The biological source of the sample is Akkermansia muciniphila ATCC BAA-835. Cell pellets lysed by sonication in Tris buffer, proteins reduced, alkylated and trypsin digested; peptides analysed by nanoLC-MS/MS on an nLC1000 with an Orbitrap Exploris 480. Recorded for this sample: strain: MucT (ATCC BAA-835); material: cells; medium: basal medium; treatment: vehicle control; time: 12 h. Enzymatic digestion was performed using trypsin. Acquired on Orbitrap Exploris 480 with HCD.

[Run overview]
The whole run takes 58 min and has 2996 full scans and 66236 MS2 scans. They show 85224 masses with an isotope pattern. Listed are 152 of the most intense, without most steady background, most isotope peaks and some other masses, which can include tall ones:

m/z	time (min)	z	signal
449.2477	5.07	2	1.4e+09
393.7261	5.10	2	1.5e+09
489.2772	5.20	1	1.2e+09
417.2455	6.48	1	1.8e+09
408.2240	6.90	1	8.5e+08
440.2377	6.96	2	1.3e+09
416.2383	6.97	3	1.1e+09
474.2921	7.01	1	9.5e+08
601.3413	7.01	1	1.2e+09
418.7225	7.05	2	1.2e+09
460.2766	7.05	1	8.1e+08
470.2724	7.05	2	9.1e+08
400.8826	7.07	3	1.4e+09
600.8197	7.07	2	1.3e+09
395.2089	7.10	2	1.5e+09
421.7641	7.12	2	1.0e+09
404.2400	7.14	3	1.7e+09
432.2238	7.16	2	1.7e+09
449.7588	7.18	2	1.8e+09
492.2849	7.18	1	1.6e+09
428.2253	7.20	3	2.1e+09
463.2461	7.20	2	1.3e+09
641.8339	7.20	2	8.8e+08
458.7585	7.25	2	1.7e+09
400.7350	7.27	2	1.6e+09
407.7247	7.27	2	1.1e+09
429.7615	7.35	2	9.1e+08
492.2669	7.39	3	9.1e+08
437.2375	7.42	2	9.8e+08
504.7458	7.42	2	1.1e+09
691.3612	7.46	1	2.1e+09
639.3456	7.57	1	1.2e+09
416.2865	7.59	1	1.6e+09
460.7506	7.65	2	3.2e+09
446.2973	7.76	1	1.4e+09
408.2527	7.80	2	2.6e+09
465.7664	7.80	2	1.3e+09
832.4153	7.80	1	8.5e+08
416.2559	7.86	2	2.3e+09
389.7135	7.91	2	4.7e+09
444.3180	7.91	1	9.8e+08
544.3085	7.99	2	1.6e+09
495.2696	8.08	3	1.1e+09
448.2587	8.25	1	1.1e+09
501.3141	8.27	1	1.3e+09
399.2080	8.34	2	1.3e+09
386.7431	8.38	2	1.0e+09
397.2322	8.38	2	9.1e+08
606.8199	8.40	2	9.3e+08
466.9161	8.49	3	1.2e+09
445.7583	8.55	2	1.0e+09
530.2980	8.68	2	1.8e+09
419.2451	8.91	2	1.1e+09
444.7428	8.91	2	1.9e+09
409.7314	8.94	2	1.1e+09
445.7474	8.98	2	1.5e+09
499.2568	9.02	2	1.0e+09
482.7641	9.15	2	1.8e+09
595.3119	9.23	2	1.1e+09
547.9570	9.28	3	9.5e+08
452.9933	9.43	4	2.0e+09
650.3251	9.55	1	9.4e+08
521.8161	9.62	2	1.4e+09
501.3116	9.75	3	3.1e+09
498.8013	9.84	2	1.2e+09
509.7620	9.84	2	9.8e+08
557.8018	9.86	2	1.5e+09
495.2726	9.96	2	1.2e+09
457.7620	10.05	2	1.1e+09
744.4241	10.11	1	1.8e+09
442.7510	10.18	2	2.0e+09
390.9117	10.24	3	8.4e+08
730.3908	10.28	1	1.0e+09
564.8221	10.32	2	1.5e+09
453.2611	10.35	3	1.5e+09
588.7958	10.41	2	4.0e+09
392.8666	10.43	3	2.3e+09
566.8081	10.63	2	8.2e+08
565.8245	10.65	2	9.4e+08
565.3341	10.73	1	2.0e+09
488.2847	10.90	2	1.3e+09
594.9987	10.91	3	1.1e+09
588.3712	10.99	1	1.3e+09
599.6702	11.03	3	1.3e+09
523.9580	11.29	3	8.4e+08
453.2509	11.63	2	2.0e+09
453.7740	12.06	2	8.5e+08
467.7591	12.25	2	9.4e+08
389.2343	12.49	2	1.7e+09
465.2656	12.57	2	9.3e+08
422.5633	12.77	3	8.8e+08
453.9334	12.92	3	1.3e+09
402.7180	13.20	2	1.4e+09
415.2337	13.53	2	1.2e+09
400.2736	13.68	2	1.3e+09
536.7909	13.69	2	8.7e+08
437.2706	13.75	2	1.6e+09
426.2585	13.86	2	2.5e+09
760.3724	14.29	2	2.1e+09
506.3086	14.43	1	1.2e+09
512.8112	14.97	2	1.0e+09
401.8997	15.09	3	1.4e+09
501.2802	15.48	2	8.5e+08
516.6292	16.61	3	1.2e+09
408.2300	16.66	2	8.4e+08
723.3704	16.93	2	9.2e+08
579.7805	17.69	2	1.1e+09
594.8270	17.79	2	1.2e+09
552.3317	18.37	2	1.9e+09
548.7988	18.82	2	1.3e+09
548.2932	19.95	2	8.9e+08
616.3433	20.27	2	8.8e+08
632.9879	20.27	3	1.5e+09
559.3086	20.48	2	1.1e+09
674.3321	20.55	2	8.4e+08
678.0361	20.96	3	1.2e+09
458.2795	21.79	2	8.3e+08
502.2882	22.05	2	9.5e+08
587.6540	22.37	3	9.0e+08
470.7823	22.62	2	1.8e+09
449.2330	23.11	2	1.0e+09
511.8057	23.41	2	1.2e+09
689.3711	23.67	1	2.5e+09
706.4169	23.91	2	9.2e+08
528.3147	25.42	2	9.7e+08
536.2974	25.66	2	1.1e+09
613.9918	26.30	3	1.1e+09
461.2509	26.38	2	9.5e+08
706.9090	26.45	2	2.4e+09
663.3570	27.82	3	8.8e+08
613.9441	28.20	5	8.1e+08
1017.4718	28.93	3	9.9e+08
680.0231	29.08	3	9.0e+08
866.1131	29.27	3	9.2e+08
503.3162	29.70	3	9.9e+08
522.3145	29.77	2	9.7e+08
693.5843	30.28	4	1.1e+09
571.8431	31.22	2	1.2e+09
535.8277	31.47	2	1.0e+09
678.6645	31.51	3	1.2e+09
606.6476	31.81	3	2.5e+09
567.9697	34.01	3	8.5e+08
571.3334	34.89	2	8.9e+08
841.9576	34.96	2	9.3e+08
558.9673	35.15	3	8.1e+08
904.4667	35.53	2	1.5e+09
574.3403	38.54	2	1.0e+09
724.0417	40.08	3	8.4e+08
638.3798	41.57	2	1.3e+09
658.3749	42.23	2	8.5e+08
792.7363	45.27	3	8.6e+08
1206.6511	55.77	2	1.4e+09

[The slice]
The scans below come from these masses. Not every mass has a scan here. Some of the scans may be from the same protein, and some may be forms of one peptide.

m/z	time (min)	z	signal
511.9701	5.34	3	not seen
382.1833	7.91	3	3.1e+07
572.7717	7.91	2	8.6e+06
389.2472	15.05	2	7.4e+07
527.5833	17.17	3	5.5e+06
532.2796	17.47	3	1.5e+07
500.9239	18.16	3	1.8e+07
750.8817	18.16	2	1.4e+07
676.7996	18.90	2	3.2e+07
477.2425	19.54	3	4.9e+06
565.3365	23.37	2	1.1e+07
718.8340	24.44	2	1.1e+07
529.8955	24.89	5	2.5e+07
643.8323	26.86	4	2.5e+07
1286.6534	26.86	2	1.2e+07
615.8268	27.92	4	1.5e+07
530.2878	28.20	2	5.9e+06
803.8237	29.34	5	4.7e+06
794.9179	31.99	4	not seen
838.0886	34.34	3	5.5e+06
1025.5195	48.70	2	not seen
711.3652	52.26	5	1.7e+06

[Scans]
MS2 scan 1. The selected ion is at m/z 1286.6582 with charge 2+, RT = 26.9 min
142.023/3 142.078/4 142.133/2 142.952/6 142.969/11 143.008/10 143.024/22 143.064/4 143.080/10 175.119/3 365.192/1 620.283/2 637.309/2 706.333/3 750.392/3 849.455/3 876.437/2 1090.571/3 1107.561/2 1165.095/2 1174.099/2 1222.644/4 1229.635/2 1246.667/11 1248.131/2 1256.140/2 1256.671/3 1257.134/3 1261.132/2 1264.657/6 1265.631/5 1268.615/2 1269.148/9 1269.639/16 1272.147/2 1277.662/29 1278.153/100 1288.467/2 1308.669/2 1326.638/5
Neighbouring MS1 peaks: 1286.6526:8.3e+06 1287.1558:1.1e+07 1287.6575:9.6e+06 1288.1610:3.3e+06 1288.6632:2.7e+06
ID: QVHSNAIVFGGTDRTLGIGAGQMSR
Reliability: fairly high, 90%
Peak identities:
175.119  y1
365.192  b3
620.283  b6-NH3
637.309  b6
706.333  y7
750.392  b7
849.455  b8
876.437  y9
1090.571  y11
1222.644  y24^2+
1229.635  y12-NH3
1246.667  y12
1277.662  parent-H2O^2+
1278.153  parent-NH3^2+
1326.638  b13

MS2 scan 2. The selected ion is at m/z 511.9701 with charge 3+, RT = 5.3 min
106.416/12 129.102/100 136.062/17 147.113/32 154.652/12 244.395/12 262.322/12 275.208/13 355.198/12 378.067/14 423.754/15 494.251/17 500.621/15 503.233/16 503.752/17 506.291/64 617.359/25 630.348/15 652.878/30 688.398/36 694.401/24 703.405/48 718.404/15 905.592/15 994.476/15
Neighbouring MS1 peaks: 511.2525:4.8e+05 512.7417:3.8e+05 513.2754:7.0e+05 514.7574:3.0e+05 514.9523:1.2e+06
ID: no reliable match

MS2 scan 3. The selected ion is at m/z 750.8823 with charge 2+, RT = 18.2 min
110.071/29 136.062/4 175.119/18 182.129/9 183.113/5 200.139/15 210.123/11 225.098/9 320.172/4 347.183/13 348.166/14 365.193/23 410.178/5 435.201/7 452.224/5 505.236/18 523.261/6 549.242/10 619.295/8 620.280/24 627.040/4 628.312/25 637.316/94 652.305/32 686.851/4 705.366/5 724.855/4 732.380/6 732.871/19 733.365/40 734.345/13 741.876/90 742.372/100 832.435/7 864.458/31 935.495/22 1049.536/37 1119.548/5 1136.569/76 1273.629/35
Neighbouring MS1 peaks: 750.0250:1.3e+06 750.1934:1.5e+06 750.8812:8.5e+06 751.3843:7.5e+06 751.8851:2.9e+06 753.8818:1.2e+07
Against scan 1, the neutral mass is about 1071.55 Da lighter. Shared peaks include that scan's b3 and y1. Shifted by that mass, divided by the ion's charge: scan 1's y24^2+ to 686.851 (y13^2+ here).
ID: QVHSNAIVFGGTDR
Reliability: high, 99%
Peak identities:
110.071  H immonium
175.119  y1
200.139  a2
210.123  b2-H2O
225.098  int HS
347.183  b3-H2O
348.166  b3-NH3
365.193  b3
410.178  int HSNA
435.201  b4-NH3
452.224  b4
505.236  y5
549.242  b5-NH3
619.295  b6-H2O
620.280  b6-NH3
628.312  y12-H2O^2+
652.305  y6
686.851  y13^2+
732.380  b7-H2O
733.365  b7-NH3
734.345  y7-NH3
741.876  parent-H2O^2+
742.372  parent-NH3^2+
832.435  b8-NH3
864.458  y8
935.495  y9
1049.536  y10
1119.548  y11-NH3
1136.569  y11
1273.629  y12

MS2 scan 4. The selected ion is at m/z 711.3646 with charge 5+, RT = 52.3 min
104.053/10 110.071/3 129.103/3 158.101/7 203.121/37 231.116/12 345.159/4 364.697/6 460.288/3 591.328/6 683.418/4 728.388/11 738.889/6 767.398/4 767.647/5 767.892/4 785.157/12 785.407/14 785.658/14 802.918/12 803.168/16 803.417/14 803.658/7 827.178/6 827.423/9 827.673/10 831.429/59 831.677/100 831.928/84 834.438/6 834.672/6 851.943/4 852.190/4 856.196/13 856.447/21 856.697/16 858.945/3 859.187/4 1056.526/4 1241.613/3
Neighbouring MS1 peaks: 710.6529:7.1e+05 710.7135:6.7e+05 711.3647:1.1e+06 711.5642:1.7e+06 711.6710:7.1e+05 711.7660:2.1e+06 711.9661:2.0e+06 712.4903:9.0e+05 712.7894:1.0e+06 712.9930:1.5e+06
ID: MVNAADLIGREVESLRQESNELEQIHMALTR
Reliability: low, 60%
Peak identities:
104.053  M immonium
110.071  H immonium
203.121  a2
231.116  b2
345.159  b3
364.697  y6^2+
460.288  y4
591.328  y5
728.388  y6

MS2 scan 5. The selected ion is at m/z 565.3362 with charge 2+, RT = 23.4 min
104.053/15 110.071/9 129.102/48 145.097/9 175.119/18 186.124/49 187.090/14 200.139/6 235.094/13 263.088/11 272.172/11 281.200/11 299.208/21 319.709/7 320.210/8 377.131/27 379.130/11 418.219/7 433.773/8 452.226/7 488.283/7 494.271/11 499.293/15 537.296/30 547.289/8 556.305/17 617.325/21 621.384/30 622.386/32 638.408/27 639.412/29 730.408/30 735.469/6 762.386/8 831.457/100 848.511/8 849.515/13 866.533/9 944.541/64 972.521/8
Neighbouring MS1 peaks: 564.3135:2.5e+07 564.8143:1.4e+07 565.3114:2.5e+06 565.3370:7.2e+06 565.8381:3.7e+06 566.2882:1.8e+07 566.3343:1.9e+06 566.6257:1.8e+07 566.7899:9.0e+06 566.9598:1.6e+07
ID: GKITLEELAR
Reliability: fairly high, 90%
Peak identities:
175.119  y1
186.124  b2
281.200  b3-H2O
299.208  b3
488.283  y4
617.325  y5
730.408  y6
831.457  y7
944.541  y8

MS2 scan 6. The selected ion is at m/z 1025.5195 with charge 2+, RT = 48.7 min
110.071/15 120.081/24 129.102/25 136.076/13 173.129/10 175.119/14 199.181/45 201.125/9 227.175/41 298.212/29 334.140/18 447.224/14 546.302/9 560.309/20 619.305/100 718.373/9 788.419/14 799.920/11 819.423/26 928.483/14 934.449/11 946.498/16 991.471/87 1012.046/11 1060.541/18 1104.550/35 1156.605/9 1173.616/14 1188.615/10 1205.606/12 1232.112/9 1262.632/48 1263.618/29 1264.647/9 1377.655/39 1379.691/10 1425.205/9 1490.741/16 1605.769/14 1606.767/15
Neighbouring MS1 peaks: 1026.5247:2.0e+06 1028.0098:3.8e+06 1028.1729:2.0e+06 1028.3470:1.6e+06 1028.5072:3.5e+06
ID: LIAFDLDGTIGDTVPMCIR
Reliability: high, 99%
Peak identities:
120.081  F immonium
173.129  int TV-CO
175.119  y1
199.181  a2
201.125  int TV
227.175  b2
298.212  b3
334.140  int AFD
447.224  int IAFD
560.309  b5
619.305  y5
718.373  y6
788.419  b7
819.423  y7
928.483  b9-H2O
934.449  y8
946.498  b9
991.471  y9
1104.550  y10
1205.606  y11
1262.632  y12
1377.655  y13
1490.741  y14
1605.769  y15
1606.767  y15 isotope

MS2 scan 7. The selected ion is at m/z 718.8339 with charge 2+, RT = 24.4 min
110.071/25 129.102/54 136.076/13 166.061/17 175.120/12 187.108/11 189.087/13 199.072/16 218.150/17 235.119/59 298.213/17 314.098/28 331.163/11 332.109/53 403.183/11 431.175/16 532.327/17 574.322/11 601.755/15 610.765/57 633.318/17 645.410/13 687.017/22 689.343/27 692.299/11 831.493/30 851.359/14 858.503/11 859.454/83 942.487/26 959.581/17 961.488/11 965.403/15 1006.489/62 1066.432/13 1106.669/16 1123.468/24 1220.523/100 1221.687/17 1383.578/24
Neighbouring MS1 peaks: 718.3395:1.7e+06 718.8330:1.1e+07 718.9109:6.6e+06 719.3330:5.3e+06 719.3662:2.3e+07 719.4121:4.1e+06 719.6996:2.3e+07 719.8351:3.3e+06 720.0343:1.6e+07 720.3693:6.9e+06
ID: DTDVM(ox)GLDNLEAK
Reliability: high, 99%
Peak identities:
129.102  y1-H2O
189.087  a2
199.072  b2-H2O
218.150  y2
314.098  b3-H2O
332.109  b3
403.183  a4
431.175  b4
574.322  y5
689.343  y6
859.454  y8
942.487  y9-CH4SO
1006.489  y9
Apparently also in the isolation window: PHALLLKYPGTNCDVETER (3+), giving y1 175.120, b2 235.119, b5 532.327, y5 633.318, b6 645.410, y7 851.359, y8 965.403, y10 1123.468, y11 1220.523, y12 1383.578

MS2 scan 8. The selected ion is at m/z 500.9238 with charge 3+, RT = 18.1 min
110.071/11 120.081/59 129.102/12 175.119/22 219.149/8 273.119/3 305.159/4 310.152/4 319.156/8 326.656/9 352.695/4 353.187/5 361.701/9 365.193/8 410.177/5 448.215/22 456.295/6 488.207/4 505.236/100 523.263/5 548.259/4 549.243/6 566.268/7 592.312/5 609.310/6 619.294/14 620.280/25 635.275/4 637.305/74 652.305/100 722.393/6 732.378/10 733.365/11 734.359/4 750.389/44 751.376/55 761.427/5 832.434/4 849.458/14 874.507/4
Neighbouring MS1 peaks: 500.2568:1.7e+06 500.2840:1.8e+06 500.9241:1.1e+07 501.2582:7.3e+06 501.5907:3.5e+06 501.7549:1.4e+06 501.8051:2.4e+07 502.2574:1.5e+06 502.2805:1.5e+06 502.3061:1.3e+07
The same neutral mass as scan 3, at another charge and at about the same time. The peaks in common include that scan's b3, y1, y5 and y6.
ID: QVHSNAIVFGGTDR
Reliability: high, 99%
Peak identities:
110.071  H immonium
120.081  F immonium
175.119  y1
273.119  y2-NH3
310.152  b6-H2O^2+
319.156  b6^2+
326.656  y6^2+
365.193  b3
410.177  int HSNA
448.215  y4
488.207  y5-NH3
505.236  y5
548.259  b5-H2O
549.243  b5-NH3
566.268  b5
609.310  a6
619.294  b6-H2O
620.280  b6-NH3
635.275  y6-NH3
637.305  b6
652.305  y6
722.393  a7
732.378  b7-H2O
733.365  b7-NH3
750.389  b7
751.376  y7
832.434  b8-NH3
849.458  b8

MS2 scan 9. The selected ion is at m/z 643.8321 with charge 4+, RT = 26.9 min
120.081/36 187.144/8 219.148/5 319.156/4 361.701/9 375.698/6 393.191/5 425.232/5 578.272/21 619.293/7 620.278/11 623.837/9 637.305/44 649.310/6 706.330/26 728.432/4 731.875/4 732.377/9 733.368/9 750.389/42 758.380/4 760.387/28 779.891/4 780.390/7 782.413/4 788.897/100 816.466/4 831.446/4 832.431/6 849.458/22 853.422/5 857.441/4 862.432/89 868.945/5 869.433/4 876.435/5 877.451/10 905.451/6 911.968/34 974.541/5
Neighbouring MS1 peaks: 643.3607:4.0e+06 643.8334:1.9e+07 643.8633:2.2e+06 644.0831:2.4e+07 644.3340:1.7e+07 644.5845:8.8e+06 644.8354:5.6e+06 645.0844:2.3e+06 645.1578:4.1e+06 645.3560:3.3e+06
Same neutral mass as scan 1, at another charge and at about the same time. Shared peaks include that scan's b6, b7, b8, y7 and y9.
ID: QVHSNAIVFGGTDRTLGIGAGQMSR
Reliability: high, 99%
Peak identities:
120.081  F immonium
319.156  b6^2+
375.698  b7^2+
393.191  y3
425.232  b8^2+
578.272  y5
619.293  b6-H2O
620.278  b6-NH3
623.837  y12^2+
637.305  b6
649.310  y6
706.330  y7
731.875  y14^2+
732.377  b7-H2O
733.368  b7-NH3
750.389  b7
760.387  y15^2+
779.891  y16-H2O^2+
780.390  y16-NH3^2+
788.897  y16^2+
831.446  b8-H2O
832.431  b8-NH3
849.458  b8
853.422  y17-H2O^2+
862.432  y17^2+
868.945  b17-NH3^2+
876.435  y9
877.451  b17^2+
911.968  y18^2+

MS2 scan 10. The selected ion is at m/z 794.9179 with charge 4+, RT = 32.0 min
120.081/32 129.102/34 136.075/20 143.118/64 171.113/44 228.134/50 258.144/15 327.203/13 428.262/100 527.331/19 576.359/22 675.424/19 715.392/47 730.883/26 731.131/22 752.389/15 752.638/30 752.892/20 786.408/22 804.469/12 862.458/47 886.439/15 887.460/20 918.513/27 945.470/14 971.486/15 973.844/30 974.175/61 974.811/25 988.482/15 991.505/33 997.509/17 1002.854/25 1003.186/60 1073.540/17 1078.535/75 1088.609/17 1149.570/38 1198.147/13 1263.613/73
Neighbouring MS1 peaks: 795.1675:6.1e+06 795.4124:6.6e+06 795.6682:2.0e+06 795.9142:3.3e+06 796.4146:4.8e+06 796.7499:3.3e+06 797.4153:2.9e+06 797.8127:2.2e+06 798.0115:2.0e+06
ID: AVSPYAGHTLSEREITQTFGLNEVGMIKK
Reliability: fairly high, 90%
Peak identities:
120.081  F immonium
129.102  y1-H2O
136.075  Y immonium
143.118  a2
171.113  b2
258.144  b3
576.359  y5
675.424  y6
752.389  y27^4+
752.638  y27^4+ isotope
752.892  y27^4+ 2nd isotope
804.469  y7
918.513  y8
971.486  b18^2+
973.844  y26^3+
974.175  y26^3+ isotope
997.509  b10
1002.854  y27^3+
1003.186  y27^3+ isotope
1073.540  b20^2+
1088.609  y10

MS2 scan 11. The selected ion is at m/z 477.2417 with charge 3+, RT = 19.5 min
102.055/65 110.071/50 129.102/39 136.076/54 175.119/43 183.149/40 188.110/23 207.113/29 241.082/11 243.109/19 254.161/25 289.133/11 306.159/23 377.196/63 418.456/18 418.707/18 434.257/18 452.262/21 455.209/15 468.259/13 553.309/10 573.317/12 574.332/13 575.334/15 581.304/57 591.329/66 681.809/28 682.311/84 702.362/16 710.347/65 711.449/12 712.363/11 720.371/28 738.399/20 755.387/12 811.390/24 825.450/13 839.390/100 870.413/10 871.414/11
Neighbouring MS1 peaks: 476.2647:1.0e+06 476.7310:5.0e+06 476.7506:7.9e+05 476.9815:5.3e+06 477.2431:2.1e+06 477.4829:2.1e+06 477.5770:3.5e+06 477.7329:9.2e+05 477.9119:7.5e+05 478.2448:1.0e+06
ID: RPPTEEELTAMR
Reliability: high, 99%
Peak identities:
102.055  E immonium
175.119  y1
254.161  b2
289.133  y2-NH3
306.159  y2
377.196  y3
452.262  b4
553.309  a5
573.317  y5-H2O
581.304  b5
591.329  y5
702.362  y6-H2O
710.347  b6
720.371  y6
811.390  a7
839.390  b7

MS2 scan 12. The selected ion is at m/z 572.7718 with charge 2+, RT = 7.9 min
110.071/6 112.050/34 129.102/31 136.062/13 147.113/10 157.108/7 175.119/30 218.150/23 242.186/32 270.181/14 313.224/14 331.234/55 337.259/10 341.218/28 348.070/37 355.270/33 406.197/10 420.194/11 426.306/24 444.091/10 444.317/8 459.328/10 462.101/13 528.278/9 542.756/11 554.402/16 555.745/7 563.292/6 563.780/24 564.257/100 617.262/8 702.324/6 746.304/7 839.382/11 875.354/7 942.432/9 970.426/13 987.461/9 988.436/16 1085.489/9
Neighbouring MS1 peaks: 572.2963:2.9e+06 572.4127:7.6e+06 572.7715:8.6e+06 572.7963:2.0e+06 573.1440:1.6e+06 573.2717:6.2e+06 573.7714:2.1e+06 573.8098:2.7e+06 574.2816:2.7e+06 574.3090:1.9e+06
ID: RLEEC(pam)HMR
Reliability: fairly high, 90%
Peak identities:
110.071  H immonium
157.108  y1-H2O
175.119  y1
420.194  b6^2+
528.278  b4
564.257  parent-NH3^2+
617.262  y4
702.324  b5
746.304  y5
839.382  b6
875.354  y6
942.432  a7
970.426  b7
988.436  y7

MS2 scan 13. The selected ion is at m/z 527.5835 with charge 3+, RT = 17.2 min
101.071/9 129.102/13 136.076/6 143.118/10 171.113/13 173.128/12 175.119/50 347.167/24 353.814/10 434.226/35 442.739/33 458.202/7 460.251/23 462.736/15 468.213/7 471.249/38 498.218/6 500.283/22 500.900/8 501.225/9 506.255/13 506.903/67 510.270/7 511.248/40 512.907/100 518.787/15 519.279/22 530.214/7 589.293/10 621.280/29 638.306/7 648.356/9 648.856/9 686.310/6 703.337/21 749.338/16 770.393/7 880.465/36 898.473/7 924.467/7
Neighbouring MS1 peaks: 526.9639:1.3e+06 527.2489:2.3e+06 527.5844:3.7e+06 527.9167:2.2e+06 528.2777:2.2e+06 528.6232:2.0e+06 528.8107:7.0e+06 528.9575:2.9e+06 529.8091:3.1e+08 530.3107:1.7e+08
ID: ARFMDQQNELGDR selected as M+1
Reliability: high, 99%
Peak identities:
101.071  Q immonium
175.119  y1
347.167  y3
460.251  y4
506.255  b4
589.293  y5
621.280  b5
686.310  y6-NH3
703.337  y6
749.338  b6

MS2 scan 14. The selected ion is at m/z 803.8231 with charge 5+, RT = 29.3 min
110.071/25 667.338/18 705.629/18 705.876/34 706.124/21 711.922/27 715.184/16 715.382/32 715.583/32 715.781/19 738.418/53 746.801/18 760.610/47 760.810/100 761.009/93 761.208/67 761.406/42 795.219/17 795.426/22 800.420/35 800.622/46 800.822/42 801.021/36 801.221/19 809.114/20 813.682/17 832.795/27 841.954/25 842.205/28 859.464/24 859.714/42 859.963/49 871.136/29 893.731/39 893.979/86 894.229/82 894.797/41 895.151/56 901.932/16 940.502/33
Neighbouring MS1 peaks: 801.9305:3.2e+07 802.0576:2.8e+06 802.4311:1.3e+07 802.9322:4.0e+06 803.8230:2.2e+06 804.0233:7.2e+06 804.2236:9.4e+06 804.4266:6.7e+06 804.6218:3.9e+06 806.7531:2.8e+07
ID: TDAGVHALGQVFHADAPDTHRIPADKWPAALNTRLPR
Reliability: low, 60%
Peak identities:
110.071  H immonium
667.338  b13^2+
711.922  y12^2+
738.418  y19^3+
760.610  y35^5+
760.810  y35^5+ isotope
761.009  y35^5+ 2nd isotope
761.208  y35^5+ 3rd isotope
800.420  parent-NH3^5+
800.622  parent-NH3^5+ isotope
800.822  parent-NH3^5+ 2nd isotope
801.021  parent-NH3^5+ 3rd isotope
809.114  y21^3+
832.795  y22^3+
871.136  y23^3+
901.932  b18^2+
940.502  y25^3+

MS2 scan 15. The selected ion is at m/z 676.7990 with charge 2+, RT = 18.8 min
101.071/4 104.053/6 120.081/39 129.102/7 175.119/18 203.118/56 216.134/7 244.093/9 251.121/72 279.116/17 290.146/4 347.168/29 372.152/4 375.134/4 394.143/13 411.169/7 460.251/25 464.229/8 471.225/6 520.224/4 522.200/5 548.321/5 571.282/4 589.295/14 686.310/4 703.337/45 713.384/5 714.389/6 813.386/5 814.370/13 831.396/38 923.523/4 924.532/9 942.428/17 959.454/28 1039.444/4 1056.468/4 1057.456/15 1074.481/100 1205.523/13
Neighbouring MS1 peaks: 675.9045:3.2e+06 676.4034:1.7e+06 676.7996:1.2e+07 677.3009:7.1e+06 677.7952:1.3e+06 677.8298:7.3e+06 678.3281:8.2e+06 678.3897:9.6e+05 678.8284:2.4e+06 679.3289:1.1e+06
ID: FMDQQNELGDR
Reliability: high, 99%
Peak identities:
101.071  Q immonium
104.053  M immonium
120.081  F immonium
175.119  y1
244.093  int DQ
251.121  a2
279.116  b2
290.146  y2
347.168  y3
372.152  int DQQ
375.134  int MDQ
394.143  b3
460.251  y4
471.225  y8-H2O^2+
522.200  b4
571.282  y5-H2O
589.295  y5
686.310  y6-NH3
703.337  y6
813.386  y7-H2O
814.370  y7-NH3
831.396  y7
942.428  y8-NH3
959.454  y8
1056.468  y9-H2O
1057.456  y9-NH3
1074.481  y9
1205.523  y10

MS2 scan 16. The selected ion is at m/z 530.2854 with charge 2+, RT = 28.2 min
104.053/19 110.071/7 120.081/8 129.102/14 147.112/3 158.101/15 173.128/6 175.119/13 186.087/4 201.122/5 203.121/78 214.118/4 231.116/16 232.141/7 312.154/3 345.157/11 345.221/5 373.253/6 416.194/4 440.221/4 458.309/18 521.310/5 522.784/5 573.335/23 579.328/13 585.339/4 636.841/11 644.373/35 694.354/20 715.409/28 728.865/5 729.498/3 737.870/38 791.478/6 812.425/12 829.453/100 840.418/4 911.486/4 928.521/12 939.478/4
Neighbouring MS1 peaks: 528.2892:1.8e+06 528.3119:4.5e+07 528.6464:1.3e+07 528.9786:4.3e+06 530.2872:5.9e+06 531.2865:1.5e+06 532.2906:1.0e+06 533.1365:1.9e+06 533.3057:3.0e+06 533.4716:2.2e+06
ID: MVNAADLIGR
Reliability: high, 99%
Peak identities:
104.053  M immonium
175.119  y1
186.087  int NA
203.121  a2
214.118  int VN
231.116  b2
232.141  y2
345.157  b3
345.221  y3
416.194  b4
458.309  y4
573.335  y5
644.373  y6
715.409  y7
812.425  y8-NH3
829.453  y8
911.486  y9-NH3
928.521  y9

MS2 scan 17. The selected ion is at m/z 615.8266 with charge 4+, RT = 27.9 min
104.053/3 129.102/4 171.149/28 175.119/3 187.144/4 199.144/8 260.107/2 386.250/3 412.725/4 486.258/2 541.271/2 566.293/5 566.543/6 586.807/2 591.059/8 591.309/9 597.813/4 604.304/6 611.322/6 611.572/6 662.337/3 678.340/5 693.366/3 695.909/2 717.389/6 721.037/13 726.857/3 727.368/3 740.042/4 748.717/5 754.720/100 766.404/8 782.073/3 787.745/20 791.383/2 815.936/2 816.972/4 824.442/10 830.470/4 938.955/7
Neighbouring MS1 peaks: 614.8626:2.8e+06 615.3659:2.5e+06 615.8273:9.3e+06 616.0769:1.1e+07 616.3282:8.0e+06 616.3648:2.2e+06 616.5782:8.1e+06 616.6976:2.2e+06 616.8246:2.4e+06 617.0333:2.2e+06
ID: VVTKRPPTEEELTAMRFNWR
Reliability: high, 99%
Peak identities:
104.053  M immonium
171.149  a2
175.119  y1
199.144  b2
386.250  int TKR
541.271  y8^2+
566.293  y18^4+
566.543  y18^4+ isotope
591.059  y19^4+
591.309  y19^4+ isotope
597.813  y9^2+
604.304  y4-H2O
611.322  parent-H2O^4+
611.572  parent-NH3^4+
662.337  y10^2+
678.340  y16^3+
721.037  y17^3+
726.857  y11^2+
754.720  y18^3+
787.745  y19^3+
791.383  y12^2+
938.955  y15^2+

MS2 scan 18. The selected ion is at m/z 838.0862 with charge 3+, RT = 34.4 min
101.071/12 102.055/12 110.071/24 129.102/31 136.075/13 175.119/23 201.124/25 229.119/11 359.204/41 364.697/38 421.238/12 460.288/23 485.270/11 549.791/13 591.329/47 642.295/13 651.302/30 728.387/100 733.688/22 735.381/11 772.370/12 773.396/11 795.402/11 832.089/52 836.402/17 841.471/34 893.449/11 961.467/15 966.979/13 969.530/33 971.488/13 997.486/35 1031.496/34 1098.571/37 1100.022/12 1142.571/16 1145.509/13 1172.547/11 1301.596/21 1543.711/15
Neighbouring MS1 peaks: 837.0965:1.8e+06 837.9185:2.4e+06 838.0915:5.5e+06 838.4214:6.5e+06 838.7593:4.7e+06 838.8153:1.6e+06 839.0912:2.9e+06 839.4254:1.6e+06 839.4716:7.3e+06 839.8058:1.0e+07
ID: EVESLRQESNELEQIHMALTR
Reliability: high, 99%
Peak identities:
101.071  Q immonium
102.055  a1
110.071  H immonium
175.119  y1
201.124  a2
229.119  b2
364.697  y6^2+
421.238  y7^2+
460.288  y4
485.270  y8^2+
549.791  y9^2+
591.329  y5
642.295  b11-H2O^2+
651.302  b11^2+
728.387  y6
772.370  b13^2+
832.089  parent-H2O^3+
836.402  b14^2+
841.471  y7
961.467  b16^2+
969.530  y8
971.488  b8
1098.571  y9
1142.571  y19^2+
1172.547  b10
1301.596  b11
1543.711  b13

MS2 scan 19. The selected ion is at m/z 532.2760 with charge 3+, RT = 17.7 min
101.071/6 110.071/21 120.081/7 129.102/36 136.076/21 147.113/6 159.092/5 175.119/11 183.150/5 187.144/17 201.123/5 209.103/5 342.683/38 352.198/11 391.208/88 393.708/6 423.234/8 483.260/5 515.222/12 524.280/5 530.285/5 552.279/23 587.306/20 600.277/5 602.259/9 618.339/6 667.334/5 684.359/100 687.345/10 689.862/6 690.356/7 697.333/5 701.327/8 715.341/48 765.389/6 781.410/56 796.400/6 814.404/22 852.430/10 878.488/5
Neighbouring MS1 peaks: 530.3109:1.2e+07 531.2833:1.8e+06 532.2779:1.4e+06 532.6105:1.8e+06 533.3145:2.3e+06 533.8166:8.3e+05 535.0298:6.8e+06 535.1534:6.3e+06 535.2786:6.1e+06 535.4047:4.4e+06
ID: ITHAEYVPPGFHAR
Reliability: high, 99%
Peak identities:
110.071  H immonium
120.081  F immonium
136.076  Y immonium
175.119  y1
187.144  a2
209.103  int HA
342.683  y6^2+
352.198  b3
391.208  y7^2+
423.234  b4
524.280  a5
530.285  y4
552.279  b5
587.306  y5
667.334  y6-NH3
684.359  y6
687.345  a6
697.333  b6-H2O
715.341  b6
781.410  y7
796.400  b7-H2O
814.404  b7

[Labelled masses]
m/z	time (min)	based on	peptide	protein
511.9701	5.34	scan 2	unlabelled	-
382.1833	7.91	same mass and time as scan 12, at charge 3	RLEEC(pam)HMR	Uncharacterized protein (B2UMP7)
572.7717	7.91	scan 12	RLEEC(pam)HMR	Uncharacterized protein (B2UMP7)
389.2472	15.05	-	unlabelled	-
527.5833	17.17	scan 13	ARFMDQQNELGDR selected as M+1	Uncharacterized protein (B2UMP7)
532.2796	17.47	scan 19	ITHAEYVPPGFHAR	truA
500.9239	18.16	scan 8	QVHSNAIVFGGTDR	purH
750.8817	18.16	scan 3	QVHSNAIVFGGTDR	purH
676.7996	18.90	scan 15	FMDQQNELGDR	Uncharacterized protein (B2UMP7)
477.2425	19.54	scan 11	RPPTEEELTAMR	purH
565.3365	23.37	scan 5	GKITLEELAR	truA
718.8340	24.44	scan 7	DTDVM(ox)GLDNLEAK	purH
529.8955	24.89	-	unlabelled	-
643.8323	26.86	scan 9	QVHSNAIVFGGTDRTLGIGAGQMSR	purH
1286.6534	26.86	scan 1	QVHSNAIVFGGTDRTLGIGAGQMSR	purH
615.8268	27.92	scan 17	VVTKRPPTEEELTAMRFNWR	purH
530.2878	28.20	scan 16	MVNAADLIGR	Uncharacterized protein (B2UMP7)
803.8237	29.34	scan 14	TDAGVHALGQVFHADAPDTHRIPADKWPAALNTRLPR (uncertain)	truA, if the peptide is right
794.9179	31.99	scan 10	AVSPYAGHTLSEREITQTFGLNEVGMIKK	phosphoglycolate phosphatase (B2UQ41)
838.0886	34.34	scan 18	EVESLRQESNELEQIHMALTR	Uncharacterized protein (B2UMP7)
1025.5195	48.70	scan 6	LIAFDLDGTIGDTVPMCIR	phosphoglycolate phosphatase (B2UQ41)
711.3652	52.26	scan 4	MVNAADLIGREVESLRQESNELEQIHMALTR (uncertain)	Uncharacterized protein (B2UMP7), if the peptide is right

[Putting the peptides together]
- Scans 1, 3, 7, 8, 9, 11 and 17: 5 peptides of Bifunctional purine biosynthesis protein PurH (purH, B2URE6). These scans cover residues 376-408 and 412-436 of its 515 residues.
- Scans 5 and 19: 2 peptides of tRNA pseudouridine synthase A (truA, B2UNB6). These scans cover residues 91-104 and 217-226 of its 265 residues. Scan 14 may belong here too.
- Scans 6 and 10: 2 peptides of phosphoglycolate phosphatase (Amuc_0740, B2UQ41). These scans cover residues 4-22 and 27-55 of its 212 residues.
- Scans 12, 13, 15, 16 and 18: 5 peptides of Uncharacterized protein (Amuc_1785, B2UMP7). These scans cover residues 42-49 and 51-94 of its 195 residues. Scan 4 may belong here too.